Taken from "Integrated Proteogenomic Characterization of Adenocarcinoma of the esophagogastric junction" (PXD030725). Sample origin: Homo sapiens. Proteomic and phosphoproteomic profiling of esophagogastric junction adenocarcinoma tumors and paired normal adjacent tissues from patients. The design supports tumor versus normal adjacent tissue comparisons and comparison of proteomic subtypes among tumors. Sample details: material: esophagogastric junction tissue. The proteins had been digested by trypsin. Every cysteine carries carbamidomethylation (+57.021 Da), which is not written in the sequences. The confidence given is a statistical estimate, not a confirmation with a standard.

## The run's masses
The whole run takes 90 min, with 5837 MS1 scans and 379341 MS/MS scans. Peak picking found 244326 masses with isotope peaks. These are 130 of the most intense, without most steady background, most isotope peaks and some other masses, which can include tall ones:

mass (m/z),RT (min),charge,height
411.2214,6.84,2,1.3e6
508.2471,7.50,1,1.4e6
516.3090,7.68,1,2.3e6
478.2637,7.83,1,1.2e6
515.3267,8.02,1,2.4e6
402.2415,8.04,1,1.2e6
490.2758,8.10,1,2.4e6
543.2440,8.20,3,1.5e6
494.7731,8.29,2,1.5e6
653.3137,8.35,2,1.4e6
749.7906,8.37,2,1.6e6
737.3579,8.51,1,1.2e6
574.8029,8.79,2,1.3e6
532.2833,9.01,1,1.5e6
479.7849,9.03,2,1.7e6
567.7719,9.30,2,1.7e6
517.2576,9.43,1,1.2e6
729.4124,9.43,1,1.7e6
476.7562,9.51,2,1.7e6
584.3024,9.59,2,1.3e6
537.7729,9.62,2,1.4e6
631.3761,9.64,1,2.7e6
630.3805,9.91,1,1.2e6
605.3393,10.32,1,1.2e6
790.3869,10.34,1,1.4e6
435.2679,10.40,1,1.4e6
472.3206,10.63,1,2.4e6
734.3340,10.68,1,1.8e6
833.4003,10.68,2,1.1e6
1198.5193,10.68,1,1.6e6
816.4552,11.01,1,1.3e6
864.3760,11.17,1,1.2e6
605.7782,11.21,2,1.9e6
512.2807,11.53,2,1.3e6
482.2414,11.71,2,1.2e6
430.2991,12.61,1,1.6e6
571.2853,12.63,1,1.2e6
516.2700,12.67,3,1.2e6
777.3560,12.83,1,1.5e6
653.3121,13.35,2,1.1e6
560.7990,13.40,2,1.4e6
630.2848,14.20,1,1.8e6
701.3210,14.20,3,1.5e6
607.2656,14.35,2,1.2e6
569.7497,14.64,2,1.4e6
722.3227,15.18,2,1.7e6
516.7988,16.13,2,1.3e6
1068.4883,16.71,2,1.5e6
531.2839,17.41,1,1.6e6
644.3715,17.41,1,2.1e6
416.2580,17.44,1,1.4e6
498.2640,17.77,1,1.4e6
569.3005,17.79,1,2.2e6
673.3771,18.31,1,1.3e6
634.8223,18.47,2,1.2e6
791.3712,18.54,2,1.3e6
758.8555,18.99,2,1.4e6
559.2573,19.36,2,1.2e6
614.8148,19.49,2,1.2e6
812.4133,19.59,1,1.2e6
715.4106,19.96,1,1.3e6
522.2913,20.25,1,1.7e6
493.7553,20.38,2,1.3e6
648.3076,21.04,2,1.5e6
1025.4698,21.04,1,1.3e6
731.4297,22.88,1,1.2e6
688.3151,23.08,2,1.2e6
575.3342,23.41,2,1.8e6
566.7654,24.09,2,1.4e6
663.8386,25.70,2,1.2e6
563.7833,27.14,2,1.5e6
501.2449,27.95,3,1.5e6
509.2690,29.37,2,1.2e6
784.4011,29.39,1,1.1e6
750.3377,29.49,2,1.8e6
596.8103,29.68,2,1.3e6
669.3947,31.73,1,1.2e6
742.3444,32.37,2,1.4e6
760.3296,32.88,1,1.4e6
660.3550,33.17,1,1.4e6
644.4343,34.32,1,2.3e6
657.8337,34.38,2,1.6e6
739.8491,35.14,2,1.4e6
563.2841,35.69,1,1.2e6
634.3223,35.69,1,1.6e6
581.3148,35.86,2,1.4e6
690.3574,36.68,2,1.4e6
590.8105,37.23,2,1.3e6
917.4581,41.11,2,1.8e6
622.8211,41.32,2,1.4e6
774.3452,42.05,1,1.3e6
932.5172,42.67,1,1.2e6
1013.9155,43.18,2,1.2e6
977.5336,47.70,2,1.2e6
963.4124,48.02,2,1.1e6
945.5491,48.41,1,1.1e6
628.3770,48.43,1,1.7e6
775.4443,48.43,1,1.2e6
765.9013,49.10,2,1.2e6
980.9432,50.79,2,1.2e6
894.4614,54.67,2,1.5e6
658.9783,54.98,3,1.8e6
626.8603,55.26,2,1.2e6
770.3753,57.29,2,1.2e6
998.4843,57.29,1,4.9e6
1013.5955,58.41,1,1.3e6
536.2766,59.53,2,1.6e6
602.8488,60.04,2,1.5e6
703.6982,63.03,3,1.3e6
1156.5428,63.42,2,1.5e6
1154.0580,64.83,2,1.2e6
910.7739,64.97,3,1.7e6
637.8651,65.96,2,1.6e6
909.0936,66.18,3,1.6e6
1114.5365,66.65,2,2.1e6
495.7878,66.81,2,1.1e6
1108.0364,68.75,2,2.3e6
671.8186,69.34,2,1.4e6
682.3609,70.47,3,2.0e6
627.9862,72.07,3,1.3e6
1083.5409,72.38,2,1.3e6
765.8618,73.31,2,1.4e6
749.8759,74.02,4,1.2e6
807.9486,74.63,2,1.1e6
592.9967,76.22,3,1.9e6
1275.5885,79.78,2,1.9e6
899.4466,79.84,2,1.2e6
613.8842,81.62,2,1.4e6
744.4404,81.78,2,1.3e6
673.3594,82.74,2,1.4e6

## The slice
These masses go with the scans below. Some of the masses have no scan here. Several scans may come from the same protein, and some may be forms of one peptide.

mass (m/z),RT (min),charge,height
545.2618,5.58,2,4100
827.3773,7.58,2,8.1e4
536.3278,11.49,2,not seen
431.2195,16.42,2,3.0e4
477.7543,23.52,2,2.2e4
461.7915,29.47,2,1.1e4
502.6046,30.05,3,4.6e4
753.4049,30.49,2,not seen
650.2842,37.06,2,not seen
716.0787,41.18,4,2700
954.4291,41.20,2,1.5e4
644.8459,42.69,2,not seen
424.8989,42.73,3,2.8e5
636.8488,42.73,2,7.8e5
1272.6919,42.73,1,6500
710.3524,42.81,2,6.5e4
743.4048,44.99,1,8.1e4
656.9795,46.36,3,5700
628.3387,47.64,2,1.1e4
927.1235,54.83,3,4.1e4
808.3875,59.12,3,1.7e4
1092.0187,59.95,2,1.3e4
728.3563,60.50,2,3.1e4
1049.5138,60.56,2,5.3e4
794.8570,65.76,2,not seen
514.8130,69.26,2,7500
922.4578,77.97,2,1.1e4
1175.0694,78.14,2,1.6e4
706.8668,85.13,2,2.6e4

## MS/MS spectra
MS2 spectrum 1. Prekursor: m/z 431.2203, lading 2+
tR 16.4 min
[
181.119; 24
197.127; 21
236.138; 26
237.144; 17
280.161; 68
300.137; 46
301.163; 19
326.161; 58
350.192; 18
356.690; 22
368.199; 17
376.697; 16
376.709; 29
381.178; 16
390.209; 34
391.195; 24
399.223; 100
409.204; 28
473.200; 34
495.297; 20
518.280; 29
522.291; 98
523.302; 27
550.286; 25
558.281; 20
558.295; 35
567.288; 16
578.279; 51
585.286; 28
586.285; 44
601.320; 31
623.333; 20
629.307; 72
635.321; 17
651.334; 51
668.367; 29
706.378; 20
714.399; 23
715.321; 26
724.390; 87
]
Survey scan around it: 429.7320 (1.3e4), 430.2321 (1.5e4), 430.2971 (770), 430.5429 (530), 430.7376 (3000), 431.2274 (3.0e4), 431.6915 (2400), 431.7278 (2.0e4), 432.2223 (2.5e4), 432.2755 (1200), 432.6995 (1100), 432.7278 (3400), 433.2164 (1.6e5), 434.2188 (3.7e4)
Sequences that fit:
1) M(ox)LT(-h2o)ELEK, unlikely
From: Protein S100-A8 (S100A8, P05109), if the peptide is right
Peak labels:
precursor-CH4SO^2: 399.223
b5-CH4SO: 522.291
b6-CH4SO: 651.334
b5: 586.285
a5: 558.295
b4: 473.200
y5: 601.320
y4: 518.280
b4-CH4SO: 409.204
b6: 715.321
y6: 714.399
b2-CH4SO: 197.127
y5^2: 301.163

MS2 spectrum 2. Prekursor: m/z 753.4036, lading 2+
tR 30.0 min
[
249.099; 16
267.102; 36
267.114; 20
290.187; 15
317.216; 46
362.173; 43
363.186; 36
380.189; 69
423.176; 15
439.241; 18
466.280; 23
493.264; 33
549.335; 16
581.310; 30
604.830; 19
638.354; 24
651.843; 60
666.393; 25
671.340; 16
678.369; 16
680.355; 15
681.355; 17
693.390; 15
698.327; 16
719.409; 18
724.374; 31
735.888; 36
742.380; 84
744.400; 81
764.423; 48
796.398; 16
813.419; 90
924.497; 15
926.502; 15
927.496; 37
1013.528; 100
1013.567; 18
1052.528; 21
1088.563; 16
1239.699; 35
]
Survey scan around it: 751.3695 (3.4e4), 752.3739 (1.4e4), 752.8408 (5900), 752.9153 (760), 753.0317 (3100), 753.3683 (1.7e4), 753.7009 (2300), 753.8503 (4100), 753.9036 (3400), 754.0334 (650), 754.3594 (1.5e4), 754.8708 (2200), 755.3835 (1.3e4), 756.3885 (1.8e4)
Sequences that fit:
1) HELLSLASSNHLGK, confident
From: Eukaryotic translation initiation factor 3 subunit H (EIF3H, O15372)
Peak labels:
y10: 1013.528
y8: 813.419
y7: 742.380
precursor-H2O^2: 744.400
b3: 380.189
b12^2: 651.843
b7: 764.423
y3: 317.216
b3-H2O: 362.173
y7-NH3^2: 363.186
y12: 1239.699
y7-H2O: 724.374
b10: 1052.528
y8-NH3: 796.398
b13-H2O^2: 671.340
b2-H2O: 249.099
y9: 926.502
b6: 693.390
b13^2: 680.355

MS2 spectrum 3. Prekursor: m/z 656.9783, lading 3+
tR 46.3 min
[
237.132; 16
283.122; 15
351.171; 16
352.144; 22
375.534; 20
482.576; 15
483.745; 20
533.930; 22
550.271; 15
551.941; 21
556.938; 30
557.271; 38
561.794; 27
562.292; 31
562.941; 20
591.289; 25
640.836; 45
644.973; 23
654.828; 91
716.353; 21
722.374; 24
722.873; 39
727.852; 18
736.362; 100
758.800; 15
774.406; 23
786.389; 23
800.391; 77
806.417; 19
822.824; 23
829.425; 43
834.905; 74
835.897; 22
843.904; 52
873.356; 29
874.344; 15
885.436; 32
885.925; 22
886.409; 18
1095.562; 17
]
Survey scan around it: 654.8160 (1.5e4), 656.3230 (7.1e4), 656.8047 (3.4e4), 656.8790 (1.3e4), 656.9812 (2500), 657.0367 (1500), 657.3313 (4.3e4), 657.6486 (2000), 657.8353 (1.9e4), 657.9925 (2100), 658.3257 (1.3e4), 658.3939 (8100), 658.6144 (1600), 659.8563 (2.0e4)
Sequences that fit:
1) HVNIDHLHVGWYQSTY, confident
From: Eukaryotic translation initiation factor 3 subunit H (EIF3H, O15372)
Peak labels:
b12^2: 736.362
b11^2: 654.828
b13^2: 800.391
b14-H2O^2: 834.905
b14^2: 843.904
b7: 829.425
b15-H2O^2: 885.436
b10^2+i: 562.292
b10^2: 561.794
b15-NH3^2: 885.925
y3-H2O: 352.144
b6: 716.353
b8^2: 483.745
b12-NH3^2: 727.852
b2: 237.132
b3: 351.171
y2: 283.122

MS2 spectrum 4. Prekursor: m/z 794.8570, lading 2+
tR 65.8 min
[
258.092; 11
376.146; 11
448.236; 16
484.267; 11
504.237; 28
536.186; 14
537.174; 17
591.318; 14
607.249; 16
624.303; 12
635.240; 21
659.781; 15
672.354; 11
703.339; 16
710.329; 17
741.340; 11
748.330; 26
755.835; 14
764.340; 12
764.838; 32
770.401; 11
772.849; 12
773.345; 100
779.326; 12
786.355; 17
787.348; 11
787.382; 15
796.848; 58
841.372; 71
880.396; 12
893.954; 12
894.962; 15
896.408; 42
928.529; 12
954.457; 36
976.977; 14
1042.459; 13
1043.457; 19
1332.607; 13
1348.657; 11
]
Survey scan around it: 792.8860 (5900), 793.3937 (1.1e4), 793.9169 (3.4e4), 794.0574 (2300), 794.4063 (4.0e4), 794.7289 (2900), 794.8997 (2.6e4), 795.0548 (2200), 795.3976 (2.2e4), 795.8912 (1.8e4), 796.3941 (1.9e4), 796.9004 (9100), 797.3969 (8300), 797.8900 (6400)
Sequences that fit:
1) PCYDVIMFDVDSK, confident
From: eEF1A lysine and N-terminal methyltransferase (METTL13, Q8N6R0)
Peak labels:
y7: 841.372
y8: 954.457
b6: 748.330
b5: 635.240
y6: 710.329
precursor-NH3^2: 786.355
a5: 607.249
y4: 448.236
b4: 536.186
b2: 258.092

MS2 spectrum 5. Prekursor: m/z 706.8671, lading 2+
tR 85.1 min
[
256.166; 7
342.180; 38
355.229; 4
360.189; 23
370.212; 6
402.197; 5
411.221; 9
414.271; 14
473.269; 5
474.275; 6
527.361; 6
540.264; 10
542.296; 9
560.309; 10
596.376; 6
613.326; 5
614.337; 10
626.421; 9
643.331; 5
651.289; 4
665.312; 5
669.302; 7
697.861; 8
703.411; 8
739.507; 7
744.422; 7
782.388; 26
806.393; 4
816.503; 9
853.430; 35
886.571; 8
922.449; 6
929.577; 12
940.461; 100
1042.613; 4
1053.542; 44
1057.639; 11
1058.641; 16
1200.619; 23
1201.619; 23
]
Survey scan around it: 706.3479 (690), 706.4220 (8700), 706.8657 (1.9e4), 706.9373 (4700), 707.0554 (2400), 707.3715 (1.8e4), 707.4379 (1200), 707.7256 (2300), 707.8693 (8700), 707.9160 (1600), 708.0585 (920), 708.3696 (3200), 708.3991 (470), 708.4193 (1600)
Sequences that fit:
1) (+26)-VSFLSALEEYTK, probable
From: Apolipoprotein A-I (APOA1, P02647)
Peak labels:
y8: 940.461
y9: 1053.542
b3-H2O: 342.180
y7: 853.430
y6: 782.388
y10+i: 1201.619
b3: 360.189
y10: 1200.619
b5: 560.309
y4: 540.264
b5-H2O: 542.296
y3: 411.221
precursor-H2O^2: 697.861
y5: 669.302
b7: 744.422
y8-H2O: 922.449
b4: 473.269
b6-H2O: 613.326
y5-H2O: 651.289

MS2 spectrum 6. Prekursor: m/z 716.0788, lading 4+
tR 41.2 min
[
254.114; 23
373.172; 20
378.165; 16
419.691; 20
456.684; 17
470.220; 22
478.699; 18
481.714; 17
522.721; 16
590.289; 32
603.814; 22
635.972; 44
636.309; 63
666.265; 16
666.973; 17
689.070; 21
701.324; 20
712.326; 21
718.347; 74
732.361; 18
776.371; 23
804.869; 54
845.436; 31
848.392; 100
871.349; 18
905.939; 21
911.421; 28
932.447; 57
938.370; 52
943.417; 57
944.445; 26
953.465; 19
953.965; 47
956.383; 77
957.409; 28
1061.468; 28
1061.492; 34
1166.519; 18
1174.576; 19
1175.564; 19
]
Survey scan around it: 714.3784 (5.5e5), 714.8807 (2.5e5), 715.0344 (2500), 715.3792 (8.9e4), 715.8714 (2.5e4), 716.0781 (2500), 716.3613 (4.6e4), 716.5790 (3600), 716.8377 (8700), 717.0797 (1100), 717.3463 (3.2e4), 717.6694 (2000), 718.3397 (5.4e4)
Sequences that fit:
1) TVQHQDCSPLSGDYVIEDVQGDDKR, probable
From: eEF1A lysine and N-terminal methyltransferase (METTL13, Q8N6R0)
Peak labels:
y15^2: 848.392
b8: 956.383
y6: 718.347
y17^3+i: 636.309
y8: 932.447
y14^2: 804.869
b8-H2O: 938.370
y17^3: 635.972
y9: 1061.492
y5: 590.289
y17-H2O^2: 944.445
y13^2: 776.371
int(LSGD): 373.172
y6-NH3: 701.324
y10: 1174.576
y17^2: 953.465
b10: 1166.519
b8^2: 478.699
int(DYV): 378.165

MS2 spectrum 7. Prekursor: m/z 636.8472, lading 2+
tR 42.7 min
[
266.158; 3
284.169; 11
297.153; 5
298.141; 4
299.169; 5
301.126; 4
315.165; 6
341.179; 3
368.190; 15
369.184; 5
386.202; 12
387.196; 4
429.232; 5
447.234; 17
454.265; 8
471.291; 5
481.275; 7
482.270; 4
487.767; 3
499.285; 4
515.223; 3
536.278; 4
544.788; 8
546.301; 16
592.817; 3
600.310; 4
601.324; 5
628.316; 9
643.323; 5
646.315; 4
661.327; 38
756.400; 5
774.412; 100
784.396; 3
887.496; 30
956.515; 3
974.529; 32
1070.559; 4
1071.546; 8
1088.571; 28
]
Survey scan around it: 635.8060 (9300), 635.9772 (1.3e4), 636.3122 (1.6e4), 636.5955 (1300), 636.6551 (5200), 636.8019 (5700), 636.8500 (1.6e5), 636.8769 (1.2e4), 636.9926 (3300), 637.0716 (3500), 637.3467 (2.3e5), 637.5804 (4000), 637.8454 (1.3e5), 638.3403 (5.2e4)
Sequences that fit:
1) ALNSIIDVYHK, confident
From: Protein S100-A8 (S100A8, P05109)
Peak labels:
y6: 774.412
y5: 661.327
y8: 974.529
y7: 887.496
y9: 1088.571
y3: 447.234
y4: 546.301
b4-H2O: 368.190
b4: 386.202
y2: 284.169
y9^2: 544.788
y9-NH3: 1071.546
b5-H2O: 481.275
int(LNS): 315.165
a5: 471.291
y10^2: 601.324
y5-H2O: 643.323
b3: 299.169
y6-H2O: 756.400
int(SIID): 429.232
int(LNS-H2O): 297.153
y9-NH3^2: 536.278
y9-H2O: 1070.559
b5: 499.285
int(YH): 301.126
y2-H2O: 266.158
y8-H2O: 956.515
y8^2: 487.767
y10-NH3^2: 592.817
int(DVYH): 515.223

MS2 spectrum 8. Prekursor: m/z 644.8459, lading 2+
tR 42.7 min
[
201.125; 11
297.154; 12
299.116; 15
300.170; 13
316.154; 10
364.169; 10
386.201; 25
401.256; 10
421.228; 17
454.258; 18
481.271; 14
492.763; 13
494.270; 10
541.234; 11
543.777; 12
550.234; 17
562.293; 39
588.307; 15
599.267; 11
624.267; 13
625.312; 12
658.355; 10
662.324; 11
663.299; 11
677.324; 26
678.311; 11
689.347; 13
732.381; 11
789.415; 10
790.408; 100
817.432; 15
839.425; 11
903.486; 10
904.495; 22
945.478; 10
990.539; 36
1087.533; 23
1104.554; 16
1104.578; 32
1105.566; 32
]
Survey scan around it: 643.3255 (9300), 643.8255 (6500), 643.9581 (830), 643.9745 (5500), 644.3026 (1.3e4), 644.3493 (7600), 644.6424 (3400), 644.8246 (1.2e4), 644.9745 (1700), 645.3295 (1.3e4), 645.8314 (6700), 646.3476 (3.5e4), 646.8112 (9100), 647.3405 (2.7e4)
Relative to scan 7, the neutral mass is about 16.00 Da heavier. Recurring here: that scan's b4. Moved by the same mass: scan 7's y2 to 300.170, y4 to 562.293, y5 to 677.324, y6 to 790.408, y7 to 903.486.
Sequences that fit:
1) ALNSIIDVYH(ox)K, likely
From: Protein S100-A8 (S100A8, P05109), if the peptide is right
Peak labels:
y6: 790.408
y4: 562.293
y8: 990.539
y9: 1104.578
y5: 677.324
b4: 386.201
y9-NH3: 1087.533
b5-H2O: 481.271
y2: 300.170
y9-H2O^2: 543.777
y7: 903.486

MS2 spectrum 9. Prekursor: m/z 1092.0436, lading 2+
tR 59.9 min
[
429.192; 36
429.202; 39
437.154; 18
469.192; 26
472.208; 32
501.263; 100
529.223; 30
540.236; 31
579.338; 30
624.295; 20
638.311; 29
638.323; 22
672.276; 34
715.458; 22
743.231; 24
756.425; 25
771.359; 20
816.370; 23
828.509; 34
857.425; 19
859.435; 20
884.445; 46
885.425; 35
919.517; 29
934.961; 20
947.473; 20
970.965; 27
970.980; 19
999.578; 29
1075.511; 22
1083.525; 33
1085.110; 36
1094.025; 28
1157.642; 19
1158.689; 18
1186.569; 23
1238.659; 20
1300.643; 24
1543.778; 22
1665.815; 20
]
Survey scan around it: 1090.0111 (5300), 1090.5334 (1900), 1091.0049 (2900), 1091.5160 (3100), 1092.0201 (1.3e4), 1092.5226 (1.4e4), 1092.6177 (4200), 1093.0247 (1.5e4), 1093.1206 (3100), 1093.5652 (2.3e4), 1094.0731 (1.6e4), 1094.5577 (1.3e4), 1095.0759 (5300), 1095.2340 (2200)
Sequences that fit:
1) IEGEVNEILFCQLHPEQK, probable
From: eEF1A lysine and N-terminal methyltransferase (METTL13, Q8N6R0)
Peak labels:
y4: 501.263
b8: 884.445
b4: 429.202
precursor-NH3^2: 1083.525
int(EVNE): 472.208
y9: 1186.569
y5: 638.323
b7: 771.359
b6-H2O: 624.295
b14-NH3: 1665.815
y16^2: 970.980

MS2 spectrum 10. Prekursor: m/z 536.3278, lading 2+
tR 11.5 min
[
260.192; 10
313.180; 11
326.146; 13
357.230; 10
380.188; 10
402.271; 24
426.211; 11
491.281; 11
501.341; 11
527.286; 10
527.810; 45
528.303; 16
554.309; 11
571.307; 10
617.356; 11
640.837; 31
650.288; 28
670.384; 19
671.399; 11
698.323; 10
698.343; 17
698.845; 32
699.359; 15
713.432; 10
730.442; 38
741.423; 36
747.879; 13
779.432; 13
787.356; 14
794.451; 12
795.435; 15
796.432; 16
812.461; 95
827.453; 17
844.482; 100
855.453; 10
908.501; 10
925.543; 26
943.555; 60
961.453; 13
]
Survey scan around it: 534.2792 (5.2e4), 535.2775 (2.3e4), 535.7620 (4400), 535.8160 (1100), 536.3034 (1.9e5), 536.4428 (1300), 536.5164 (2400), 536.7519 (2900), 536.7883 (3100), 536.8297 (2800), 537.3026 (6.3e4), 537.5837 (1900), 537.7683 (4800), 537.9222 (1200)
Sequences that fit:
1) KVNQTVAALK, confident
From: Ribonuclease H2 subunit B (RNASEH2B, Q5TBB1)
Peak labels:
y8: 844.482
b8: 812.461
y9: 943.555
precursor-NH3^2: 527.810
y7: 730.442
b7: 741.423
b9: 925.543
y4: 402.271
b6: 670.384
y8-NH3: 827.453
b8-NH3: 795.435
b8-H2O: 794.451
y5: 501.341
y2: 260.192
a7: 713.432

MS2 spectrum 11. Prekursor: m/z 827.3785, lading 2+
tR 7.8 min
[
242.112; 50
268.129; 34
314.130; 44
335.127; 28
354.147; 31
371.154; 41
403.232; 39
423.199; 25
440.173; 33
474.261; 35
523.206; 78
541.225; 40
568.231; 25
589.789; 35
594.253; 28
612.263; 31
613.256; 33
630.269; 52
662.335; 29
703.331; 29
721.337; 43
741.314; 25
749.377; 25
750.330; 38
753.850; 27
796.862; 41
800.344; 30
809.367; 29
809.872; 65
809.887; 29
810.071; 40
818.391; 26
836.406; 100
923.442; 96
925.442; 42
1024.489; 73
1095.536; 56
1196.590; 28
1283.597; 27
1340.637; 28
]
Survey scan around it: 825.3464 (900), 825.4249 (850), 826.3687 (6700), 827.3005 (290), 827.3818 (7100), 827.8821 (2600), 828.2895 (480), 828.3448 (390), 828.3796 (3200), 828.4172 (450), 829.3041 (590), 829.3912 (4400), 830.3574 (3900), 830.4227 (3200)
Sequences that fit:
1) (+26)-EGTGSTATSSSSTAGAAGK, probable
From: Eukaryotic translation initiation factor 3 subunit H (EIF3H, O15372)
Peak labels:
y10: 836.406
y11: 923.442
y12: 1024.489
y13: 1095.536
b7: 630.269
b3: 314.130
y17^2: 721.337
b4: 371.154
b6-H2O: 541.225
y5: 403.232
y6: 474.261
y14-H2O^2: 589.789
b5-H2O: 440.173
b7-H2O: 612.263
b9-H2O: 800.344
y8: 662.335
y14: 1196.590
y16: 1340.637
y15: 1283.597
precursor-H2O^2: 818.391
y9: 749.377

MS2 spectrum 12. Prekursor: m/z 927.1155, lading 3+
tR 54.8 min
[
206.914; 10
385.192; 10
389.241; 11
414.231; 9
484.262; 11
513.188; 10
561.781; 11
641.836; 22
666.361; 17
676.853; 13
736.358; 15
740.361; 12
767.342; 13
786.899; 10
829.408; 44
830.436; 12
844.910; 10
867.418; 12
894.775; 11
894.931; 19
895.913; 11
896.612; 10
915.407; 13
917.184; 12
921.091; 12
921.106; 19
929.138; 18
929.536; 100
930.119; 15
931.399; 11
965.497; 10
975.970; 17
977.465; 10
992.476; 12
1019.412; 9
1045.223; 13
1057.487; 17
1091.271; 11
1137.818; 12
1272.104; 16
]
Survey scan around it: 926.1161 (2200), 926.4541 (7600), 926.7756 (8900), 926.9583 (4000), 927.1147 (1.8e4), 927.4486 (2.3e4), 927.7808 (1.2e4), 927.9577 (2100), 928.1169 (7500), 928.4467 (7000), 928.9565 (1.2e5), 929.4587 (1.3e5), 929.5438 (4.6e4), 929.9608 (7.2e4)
Sequences that fit:
1) HVNIDHLHVGWYQSTYYGSFVTR, possible
From: Eukaryotic translation initiation factor 3 subunit H (EIF3H, O15372), if the peptide is right
Peak labels:
y7: 829.408
precursor-H2O^3: 921.106
y6: 666.361
b17^2: 1057.487
b16^2: 975.970
y21^2: 1272.104
b12^2: 736.358
y8: 992.476
b10^2: 561.781

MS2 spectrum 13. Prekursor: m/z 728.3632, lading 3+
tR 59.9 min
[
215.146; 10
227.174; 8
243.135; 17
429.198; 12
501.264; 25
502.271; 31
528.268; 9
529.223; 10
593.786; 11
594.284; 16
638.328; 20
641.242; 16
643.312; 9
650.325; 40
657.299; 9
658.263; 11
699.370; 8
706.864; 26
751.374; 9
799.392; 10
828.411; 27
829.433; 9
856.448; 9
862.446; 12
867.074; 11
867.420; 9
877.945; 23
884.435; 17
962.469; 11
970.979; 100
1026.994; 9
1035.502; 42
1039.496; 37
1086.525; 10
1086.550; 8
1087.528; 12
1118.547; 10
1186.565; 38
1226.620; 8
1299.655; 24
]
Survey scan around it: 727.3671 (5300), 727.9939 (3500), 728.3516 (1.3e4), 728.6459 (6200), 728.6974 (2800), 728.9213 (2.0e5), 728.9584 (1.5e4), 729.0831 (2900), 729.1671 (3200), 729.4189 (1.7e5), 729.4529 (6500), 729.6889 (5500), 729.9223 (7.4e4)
The same neutral mass as scan 9, in a different charge state and at about the same time. Recurring here: scan 9's b4, b8, y4, y5, y9 and y16^2.
Sequences that fit:
1) IEGEVNEILFCQLHPEQK, confident
From: eEF1A lysine and N-terminal methyltransferase (METTL13, Q8N6R0)
Peak labels:
y16^2: 970.979
y17^2: 1035.502
y10^2: 650.325
y9: 1186.565
y8: 1039.496
y13^2: 828.411
y11^2: 706.864
y4: 501.264
y10: 1299.655
y14^2: 877.945
y5: 638.328
b8: 884.435
b2: 243.135
b4: 429.198
y7-NH3: 862.446
y16-NH3^2: 962.469
y9^2: 593.786
b8-NH3: 867.420
b5: 528.268
y17-NH3^2: 1026.994
int(IL): 227.174

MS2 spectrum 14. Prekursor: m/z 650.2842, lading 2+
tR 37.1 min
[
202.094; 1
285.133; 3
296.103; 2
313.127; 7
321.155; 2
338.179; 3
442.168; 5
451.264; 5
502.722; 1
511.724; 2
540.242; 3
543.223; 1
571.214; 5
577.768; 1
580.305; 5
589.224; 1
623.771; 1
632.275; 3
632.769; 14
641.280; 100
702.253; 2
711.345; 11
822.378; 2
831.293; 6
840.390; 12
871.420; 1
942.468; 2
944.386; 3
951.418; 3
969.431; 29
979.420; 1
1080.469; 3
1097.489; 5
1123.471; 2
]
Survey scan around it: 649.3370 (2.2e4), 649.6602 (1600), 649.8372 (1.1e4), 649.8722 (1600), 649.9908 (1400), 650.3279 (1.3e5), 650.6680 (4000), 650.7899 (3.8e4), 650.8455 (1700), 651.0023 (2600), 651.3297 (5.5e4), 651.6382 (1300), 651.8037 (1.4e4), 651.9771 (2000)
Sequences that fit:
1) W(ox)QEEMELYR, probable
From: Apolipoprotein A-I (APOA1, P02647)
Peak labels:
precursor-H2O^2: 641.280
y7: 969.431
y6: 840.390
y5: 711.345
b2-H2O: 313.127
b6-H2O: 831.293
b4-H2O: 571.214
y8: 1097.489
b3-H2O: 442.168
y3: 451.264
y4: 580.305
y8-H2O^2: 540.242
y8-NH3: 1080.469
y7-H2O: 951.418
b7-H2O: 944.386
y2: 338.179
b5-H2O: 702.253
y6-H2O: 822.378
y2-NH3: 321.155
b4: 589.224

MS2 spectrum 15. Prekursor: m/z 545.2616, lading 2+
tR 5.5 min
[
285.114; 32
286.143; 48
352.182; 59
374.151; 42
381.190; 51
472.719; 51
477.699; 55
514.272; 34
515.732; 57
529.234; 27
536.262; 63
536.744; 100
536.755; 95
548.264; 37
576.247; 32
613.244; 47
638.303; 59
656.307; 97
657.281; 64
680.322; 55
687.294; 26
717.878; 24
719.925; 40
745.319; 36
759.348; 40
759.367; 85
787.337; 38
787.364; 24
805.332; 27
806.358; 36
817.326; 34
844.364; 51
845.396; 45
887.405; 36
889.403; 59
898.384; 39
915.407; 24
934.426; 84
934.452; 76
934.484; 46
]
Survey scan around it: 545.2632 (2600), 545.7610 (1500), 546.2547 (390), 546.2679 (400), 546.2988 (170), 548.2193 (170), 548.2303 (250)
Sequences that fit:
1) RQQENMQR, likely
From: Eukaryotic translation initiation factor 3 subunit H (EIF3H, O15372), if the peptide is right
Peak labels:
b5: 656.307
precursor-NH3^2: 536.755
precursor-H2O^2: 536.262
b5-H2O: 638.303
int(NMQ): 374.151
b7-NH3: 898.384
y4: 548.264
b6: 787.364
b7: 915.407

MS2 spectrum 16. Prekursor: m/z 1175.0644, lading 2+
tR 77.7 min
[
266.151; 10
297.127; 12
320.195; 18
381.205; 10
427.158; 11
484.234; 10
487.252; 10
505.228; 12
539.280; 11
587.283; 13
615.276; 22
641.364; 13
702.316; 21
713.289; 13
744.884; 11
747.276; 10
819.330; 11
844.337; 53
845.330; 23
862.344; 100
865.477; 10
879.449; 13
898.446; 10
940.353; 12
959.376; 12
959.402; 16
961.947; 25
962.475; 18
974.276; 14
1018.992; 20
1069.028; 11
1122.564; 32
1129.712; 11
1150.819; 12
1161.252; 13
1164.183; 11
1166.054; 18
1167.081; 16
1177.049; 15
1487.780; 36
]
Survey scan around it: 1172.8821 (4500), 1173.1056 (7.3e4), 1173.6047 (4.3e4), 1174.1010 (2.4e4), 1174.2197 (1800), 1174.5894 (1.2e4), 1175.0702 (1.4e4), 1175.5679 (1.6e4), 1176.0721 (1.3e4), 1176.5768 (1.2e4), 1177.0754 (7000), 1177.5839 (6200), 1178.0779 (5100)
Sequences that fit:
1) DPTLGMSCPPPAFVEQSFLQK, probable
From: eEF1A lysine and N-terminal methyltransferase (METTL13, Q8N6R0)
Peak labels:
b8: 862.344
b8-H2O: 844.337
y13: 1487.780
y17^2: 961.947
b6: 615.276
b7: 702.316
precursor-H2O^2: 1166.054
b9: 959.402
a6: 587.283
y7: 879.449
y19^2: 1069.028
b5: 484.234

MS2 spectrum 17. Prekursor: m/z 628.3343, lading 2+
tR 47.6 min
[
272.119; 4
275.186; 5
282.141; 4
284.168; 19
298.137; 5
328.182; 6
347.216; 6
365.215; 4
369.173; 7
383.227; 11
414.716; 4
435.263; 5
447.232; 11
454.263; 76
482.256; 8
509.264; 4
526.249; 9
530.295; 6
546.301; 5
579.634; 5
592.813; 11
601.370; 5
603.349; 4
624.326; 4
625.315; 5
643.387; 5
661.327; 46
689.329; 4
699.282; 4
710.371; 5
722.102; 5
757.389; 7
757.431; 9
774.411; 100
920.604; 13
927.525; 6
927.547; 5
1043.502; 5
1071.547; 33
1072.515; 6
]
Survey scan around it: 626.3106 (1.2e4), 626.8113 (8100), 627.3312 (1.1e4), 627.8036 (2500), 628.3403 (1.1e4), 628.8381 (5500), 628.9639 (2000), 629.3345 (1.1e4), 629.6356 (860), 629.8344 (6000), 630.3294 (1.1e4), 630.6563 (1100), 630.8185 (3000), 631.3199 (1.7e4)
Relative to scan 7, the neutral mass is about 17.03 Da lighter. The peaks in common include that scan's y2, y3, y4, y5 and y6. Shifted by that mass, divided by the ion's charge: scan 7's b3 to 282.141, b4 to 369.173, b5 to 482.256, y9 to 1071.547, y10^2 to 592.813.
Sequences that fit:
1) ALN(-nh3)SIIDVYHK, likely
From: Protein S100-A8 (S100A8, P05109), if the peptide is right
Peak labels:
y6: 774.411
a5: 454.263
y5: 661.327
y9: 1071.547
y2: 284.168
y3: 447.232
y10^2: 592.813
b5: 482.256
b4: 369.173
y6-NH3: 757.389
int(IDV): 328.182
b7: 710.371
int(LN(-nh3)S): 298.137
y4: 546.301
b3: 282.141

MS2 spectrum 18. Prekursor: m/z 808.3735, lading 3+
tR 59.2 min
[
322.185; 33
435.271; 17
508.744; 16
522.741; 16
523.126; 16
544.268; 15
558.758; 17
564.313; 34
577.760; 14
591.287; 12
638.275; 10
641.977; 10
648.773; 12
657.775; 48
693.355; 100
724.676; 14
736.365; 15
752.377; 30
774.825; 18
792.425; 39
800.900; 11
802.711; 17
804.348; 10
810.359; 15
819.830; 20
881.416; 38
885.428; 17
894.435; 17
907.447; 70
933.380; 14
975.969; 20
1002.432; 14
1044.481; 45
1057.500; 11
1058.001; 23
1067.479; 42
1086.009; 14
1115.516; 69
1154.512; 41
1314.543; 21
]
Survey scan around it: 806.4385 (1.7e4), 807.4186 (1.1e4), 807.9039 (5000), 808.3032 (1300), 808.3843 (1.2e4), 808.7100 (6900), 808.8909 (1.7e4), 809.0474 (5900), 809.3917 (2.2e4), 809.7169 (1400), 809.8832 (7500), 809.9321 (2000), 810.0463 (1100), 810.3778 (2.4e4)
Sequences that fit:
1) HVNIDHLHVGWYQSTYYGSF, probable
From: Eukaryotic translation initiation factor 3 subunit H (EIF3H, O15372)
Peak labels:
b17^2+i: 1058.001
b16^2: 975.969
b15-H2O^2: 885.428
precursor-NH3^3: 802.711
b15^2: 894.435
b12^2: 736.365
b18^2: 1086.009
b17^2: 1057.500

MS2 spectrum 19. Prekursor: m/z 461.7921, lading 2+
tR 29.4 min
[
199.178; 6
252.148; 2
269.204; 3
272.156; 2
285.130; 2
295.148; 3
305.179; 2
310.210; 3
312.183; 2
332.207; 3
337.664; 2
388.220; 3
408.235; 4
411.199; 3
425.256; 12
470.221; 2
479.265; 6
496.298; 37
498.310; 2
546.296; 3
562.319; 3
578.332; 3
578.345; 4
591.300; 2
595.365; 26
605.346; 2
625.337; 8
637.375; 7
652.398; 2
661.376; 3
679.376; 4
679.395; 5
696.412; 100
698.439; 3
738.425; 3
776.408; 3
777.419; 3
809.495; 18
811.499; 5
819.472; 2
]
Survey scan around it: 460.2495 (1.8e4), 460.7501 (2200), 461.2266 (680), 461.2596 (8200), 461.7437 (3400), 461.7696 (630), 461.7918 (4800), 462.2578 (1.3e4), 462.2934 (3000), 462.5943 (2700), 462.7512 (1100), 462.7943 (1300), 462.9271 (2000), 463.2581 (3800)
Sequences that fit:
1) LITVALHR, confident
From: eEF1A lysine and N-terminal methyltransferase (METTL13, Q8N6R0)
Peak labels:
y6: 696.412
y4: 496.298
y5: 595.365
y7: 809.495
y3: 425.256
a2: 199.178
y3-NH3: 408.235
b3-H2O: 310.210
y2-NH3: 295.148

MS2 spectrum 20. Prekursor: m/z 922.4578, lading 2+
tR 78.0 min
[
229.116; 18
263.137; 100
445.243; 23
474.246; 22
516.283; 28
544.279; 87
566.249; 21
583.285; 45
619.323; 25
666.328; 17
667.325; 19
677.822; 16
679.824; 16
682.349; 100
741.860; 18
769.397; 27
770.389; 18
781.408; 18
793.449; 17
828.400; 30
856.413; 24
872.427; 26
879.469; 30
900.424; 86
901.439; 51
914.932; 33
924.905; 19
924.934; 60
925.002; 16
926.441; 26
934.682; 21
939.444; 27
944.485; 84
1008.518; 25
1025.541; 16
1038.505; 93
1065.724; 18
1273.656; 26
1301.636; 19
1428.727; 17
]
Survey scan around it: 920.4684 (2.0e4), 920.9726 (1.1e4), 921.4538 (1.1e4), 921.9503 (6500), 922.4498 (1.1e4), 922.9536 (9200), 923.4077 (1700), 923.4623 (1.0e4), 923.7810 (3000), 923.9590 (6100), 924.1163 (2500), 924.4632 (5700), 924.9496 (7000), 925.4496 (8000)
Sequences that fit:
1) VMELAPAGMPTQQQVPF, probable
From: eEF1A lysine and N-terminal methyltransferase (METTL13, Q8N6R0)
Peak labels:
int(PTQQQV): 682.349
y2: 263.137
b5: 544.279
b9: 900.424
y8: 944.485
int(PTQQQ): 583.285
a5: 516.283
b8: 769.397

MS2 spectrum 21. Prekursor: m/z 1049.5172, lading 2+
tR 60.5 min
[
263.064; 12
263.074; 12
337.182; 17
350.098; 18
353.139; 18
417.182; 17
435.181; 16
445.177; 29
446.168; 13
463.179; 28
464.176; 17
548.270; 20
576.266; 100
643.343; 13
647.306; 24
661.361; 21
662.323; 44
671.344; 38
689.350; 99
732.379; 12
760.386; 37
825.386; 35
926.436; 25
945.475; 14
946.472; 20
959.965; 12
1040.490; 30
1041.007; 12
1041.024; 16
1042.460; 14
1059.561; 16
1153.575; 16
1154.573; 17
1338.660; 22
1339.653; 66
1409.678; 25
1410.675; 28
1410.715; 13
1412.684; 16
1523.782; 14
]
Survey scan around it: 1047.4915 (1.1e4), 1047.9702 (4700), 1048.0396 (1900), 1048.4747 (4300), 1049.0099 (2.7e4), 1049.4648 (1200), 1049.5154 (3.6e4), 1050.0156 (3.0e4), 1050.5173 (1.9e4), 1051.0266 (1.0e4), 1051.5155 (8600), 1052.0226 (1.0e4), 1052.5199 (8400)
Sequences that fit:
1) M(ox)DSLLIAGQINTYCQNIK, confident
From: Eukaryotic translation initiation factor 3 subunit H (EIF3H, O15372)
Peak labels:
b5: 576.266
b6: 689.350
y5: 662.323
b6-H2O: 671.344
b7: 760.386
y6: 825.386
y8: 1040.490
b4-H2O: 445.177
y12+i: 1410.675
b4: 463.179
y7: 926.436
y12: 1409.678
y11: 1338.660
a5: 548.270
b3: 350.098
b11-H2O: 1154.573
y9: 1153.575
b9: 945.475
precursor-NH3^2: 1041.007
b2: 263.074

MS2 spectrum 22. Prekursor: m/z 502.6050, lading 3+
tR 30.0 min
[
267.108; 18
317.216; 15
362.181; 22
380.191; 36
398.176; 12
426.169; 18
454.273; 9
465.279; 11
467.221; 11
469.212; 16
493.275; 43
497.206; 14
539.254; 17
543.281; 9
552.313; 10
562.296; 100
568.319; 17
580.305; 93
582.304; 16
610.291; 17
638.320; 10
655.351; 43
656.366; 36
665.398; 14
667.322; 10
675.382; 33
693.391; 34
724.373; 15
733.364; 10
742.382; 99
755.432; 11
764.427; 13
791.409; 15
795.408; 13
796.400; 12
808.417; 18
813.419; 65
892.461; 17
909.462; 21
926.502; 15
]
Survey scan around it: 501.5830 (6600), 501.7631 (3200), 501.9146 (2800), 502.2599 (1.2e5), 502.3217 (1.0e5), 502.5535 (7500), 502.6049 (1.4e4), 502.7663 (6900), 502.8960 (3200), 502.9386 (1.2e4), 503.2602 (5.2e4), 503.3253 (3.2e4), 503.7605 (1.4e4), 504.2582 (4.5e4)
The same neutral mass as scan 2, at another charge and at about the same time. Recurring here: scan 2's b3, b6, b7, y3, y7, y8 and y9.
Sequences that fit:
1) HELLSLASSNHLGK, confident
From: Eukaryotic translation initiation factor 3 subunit H (EIF3H, O15372)
Peak labels:
b5-H2O: 562.296
y7: 742.382
b5: 580.305
y8: 813.419
y6: 655.351
b4: 493.275
b3: 380.191
b6: 693.391
b6-H2O: 675.382
b3-H2O: 362.181
int(SSNH): 426.169
b2: 267.108
y5: 568.319
y3: 317.216
y7-H2O: 724.373
y9: 926.502
a6: 665.398
b7: 764.427
y8-H2O: 795.408
a4: 465.279
a5: 552.313
y6-NH3: 638.320
y4: 454.273

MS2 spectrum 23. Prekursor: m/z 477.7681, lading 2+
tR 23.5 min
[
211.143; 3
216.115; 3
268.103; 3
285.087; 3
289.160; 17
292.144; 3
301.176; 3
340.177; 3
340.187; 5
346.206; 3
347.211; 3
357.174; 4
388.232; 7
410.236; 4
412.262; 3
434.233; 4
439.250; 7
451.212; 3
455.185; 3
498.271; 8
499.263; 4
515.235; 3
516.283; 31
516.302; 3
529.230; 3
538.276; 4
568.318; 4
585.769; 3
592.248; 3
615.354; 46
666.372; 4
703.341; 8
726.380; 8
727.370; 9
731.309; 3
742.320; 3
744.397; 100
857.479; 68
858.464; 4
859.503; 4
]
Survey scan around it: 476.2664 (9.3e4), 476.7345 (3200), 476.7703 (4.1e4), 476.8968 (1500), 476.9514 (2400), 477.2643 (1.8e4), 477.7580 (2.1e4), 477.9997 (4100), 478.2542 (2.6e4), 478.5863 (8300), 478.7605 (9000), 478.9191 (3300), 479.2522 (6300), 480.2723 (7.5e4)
Sequences that fit: no peptide assigned

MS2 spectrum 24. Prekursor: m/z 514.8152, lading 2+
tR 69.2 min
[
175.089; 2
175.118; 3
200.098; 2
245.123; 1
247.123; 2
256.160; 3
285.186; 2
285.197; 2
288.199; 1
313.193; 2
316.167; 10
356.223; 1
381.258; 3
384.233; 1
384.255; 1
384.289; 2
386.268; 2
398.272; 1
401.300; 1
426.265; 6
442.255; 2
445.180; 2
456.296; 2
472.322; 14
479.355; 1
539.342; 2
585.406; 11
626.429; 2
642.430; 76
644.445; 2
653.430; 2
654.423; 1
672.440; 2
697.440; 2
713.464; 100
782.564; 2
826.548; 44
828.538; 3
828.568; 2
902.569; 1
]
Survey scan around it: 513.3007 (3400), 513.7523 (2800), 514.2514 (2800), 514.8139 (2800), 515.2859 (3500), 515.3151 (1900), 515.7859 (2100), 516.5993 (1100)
Sequences that fit:
1) AMIAGLALLR, confident
From: eEF1A lysine and N-terminal methyltransferase (METTL13, Q8N6R0)
Peak labels:
y7: 713.464
y6: 642.430
y8: 826.548
y4: 472.322
y5: 585.406
b3: 316.167
y1: 175.118
a2: 175.089
y2: 288.199
y3-NH3: 384.255

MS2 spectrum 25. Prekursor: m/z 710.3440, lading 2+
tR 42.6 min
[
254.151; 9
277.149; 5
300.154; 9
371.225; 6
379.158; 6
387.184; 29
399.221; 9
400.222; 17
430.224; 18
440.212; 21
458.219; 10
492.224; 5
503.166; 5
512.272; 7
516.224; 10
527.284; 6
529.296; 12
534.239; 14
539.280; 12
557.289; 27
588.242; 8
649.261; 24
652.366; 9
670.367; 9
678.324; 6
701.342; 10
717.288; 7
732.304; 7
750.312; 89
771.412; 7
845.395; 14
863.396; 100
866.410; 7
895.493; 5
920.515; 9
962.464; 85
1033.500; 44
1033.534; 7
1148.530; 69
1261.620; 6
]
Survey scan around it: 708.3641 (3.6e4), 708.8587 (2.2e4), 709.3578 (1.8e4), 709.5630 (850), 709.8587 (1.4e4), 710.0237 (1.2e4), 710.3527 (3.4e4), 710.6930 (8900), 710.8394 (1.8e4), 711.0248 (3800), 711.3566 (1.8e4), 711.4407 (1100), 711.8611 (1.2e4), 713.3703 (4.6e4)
Sequences that fit:
1) GTLDAVLTDEEEK, confident
From: eEF1A lysine and N-terminal methyltransferase (METTL13, Q8N6R0)
Peak labels:
y7: 863.396
y6: 750.312
y8: 962.464
y10: 1148.530
y9: 1033.500
b4: 387.184
b6: 557.289
y5: 649.261
b5-H2O: 440.212
a5: 430.224
y7-H2O: 845.395
y4: 534.239
a6: 529.296
b6-H2O: 539.280
b5: 458.219
y4-H2O: 516.224
precursor-H2O^2: 701.342
int(LDA): 300.154
int(LDAV): 399.221
b7-H2O: 652.366
b3-H2O: 254.151
b7: 670.367
y6-H2O: 732.304
b8: 771.412
y11: 1261.620

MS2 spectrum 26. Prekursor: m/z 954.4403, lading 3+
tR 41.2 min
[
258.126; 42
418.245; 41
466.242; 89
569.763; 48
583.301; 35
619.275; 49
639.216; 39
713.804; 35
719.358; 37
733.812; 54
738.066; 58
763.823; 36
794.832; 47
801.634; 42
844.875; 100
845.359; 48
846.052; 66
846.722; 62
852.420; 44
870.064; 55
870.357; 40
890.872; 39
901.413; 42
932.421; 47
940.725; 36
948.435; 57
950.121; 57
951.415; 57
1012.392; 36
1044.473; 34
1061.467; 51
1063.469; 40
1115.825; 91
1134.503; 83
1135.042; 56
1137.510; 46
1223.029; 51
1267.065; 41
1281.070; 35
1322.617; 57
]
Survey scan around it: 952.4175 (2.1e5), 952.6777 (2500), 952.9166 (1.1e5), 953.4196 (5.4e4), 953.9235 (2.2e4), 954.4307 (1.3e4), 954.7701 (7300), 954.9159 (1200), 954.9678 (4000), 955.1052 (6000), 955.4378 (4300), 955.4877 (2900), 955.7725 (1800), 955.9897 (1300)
Sequences that fit:
1) TVQHQDCSPLSGDYVIEDVQGDDKR, probable
From: eEF1A lysine and N-terminal methyltransferase (METTL13, Q8N6R0)
Peak labels:
b4: 466.242
y20^2: 1134.503
precursor-H2O^3: 948.435
y9: 1061.467
b14^2: 794.832
y3: 418.245
y22^2: 1267.065
b19-H2O^2: 1063.469
y9-NH3: 1044.473

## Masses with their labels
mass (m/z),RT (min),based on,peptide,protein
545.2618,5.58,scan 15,RQQENMQR (uncertain),"EIF3H, if the peptide is right"
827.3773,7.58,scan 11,(+26)-EGTGSTATSSSSTAGAAGK,EIF3H
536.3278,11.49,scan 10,KVNQTVAALK,RNASEH2B
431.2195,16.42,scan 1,M(ox)LT(-h2o)ELEK (only a guess),"S100A8, if the peptide is right"
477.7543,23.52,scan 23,unlabelled,-
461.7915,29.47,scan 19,LITVALHR,METTL13
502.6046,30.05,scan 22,HELLSLASSNHLGK,EIF3H
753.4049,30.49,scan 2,HELLSLASSNHLGK,EIF3H
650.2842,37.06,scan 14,W(ox)QEEMELYR,APOA1
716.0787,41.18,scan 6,TVQHQDCSPLSGDYVIEDVQGDDKR,METTL13
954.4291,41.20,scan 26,TVQHQDCSPLSGDYVIEDVQGDDKR,METTL13
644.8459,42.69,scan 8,ALNSIIDVYH(ox)K (uncertain),"S100A8, if the peptide is right"
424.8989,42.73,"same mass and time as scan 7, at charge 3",ALNSIIDVYHK,S100A8
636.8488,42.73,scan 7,ALNSIIDVYHK,S100A8
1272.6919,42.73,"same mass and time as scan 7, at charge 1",ALNSIIDVYHK,S100A8
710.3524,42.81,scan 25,GTLDAVLTDEEEK,METTL13
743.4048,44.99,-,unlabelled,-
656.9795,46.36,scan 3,HVNIDHLHVGWYQSTY,EIF3H
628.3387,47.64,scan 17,ALN(-nh3)SIIDVYHK (uncertain),"S100A8, if the peptide is right"
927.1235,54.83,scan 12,HVNIDHLHVGWYQSTYYGSFVTR (uncertain),"EIF3H, if the peptide is right"
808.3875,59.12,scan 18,HVNIDHLHVGWYQSTYYGSF,EIF3H
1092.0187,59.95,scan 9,IEGEVNEILFCQLHPEQK,METTL13
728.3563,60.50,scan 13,IEGEVNEILFCQLHPEQK,METTL13
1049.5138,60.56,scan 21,M(ox)DSLLIAGQINTYCQNIK,EIF3H
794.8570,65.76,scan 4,PCYDVIMFDVDSK,METTL13
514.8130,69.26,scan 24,AMIAGLALLR,METTL13
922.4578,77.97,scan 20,VMELAPAGMPTQQQVPF,METTL13
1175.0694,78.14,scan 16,DPTLGMSCPPPAFVEQSFLQK,METTL13
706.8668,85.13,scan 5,(+26)-VSFLSALEEYTK,APOA1

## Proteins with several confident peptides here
- Scans 2, 3, 11, 18, 21 and 22: 5 peptides of Eukaryotic translation initiation factor 3 subunit H (EIF3H, O15372). These scans cover residues 6-24, 109-128, 228-241 and 314-331 of its 352 residues. Scans 12 and 15 may belong here too.
- Scans 4, 6, 9, 13, 16, 19, 20, 24, 25 and 26: 8 peptides of eEF1A lysine and N-terminal methyltransferase (METTL13, Q8N6R0). These scans cover residues 122-134, 333-340, 358-374, 385-409, 476-485, 567-600 and 642-659 of its 699 residues.
- Scans 5 and 14: 2 peptides of Apolipoprotein A-I (APOA1, P02647). These scans cover residues 132-140 and 251-262 of its 267 residues.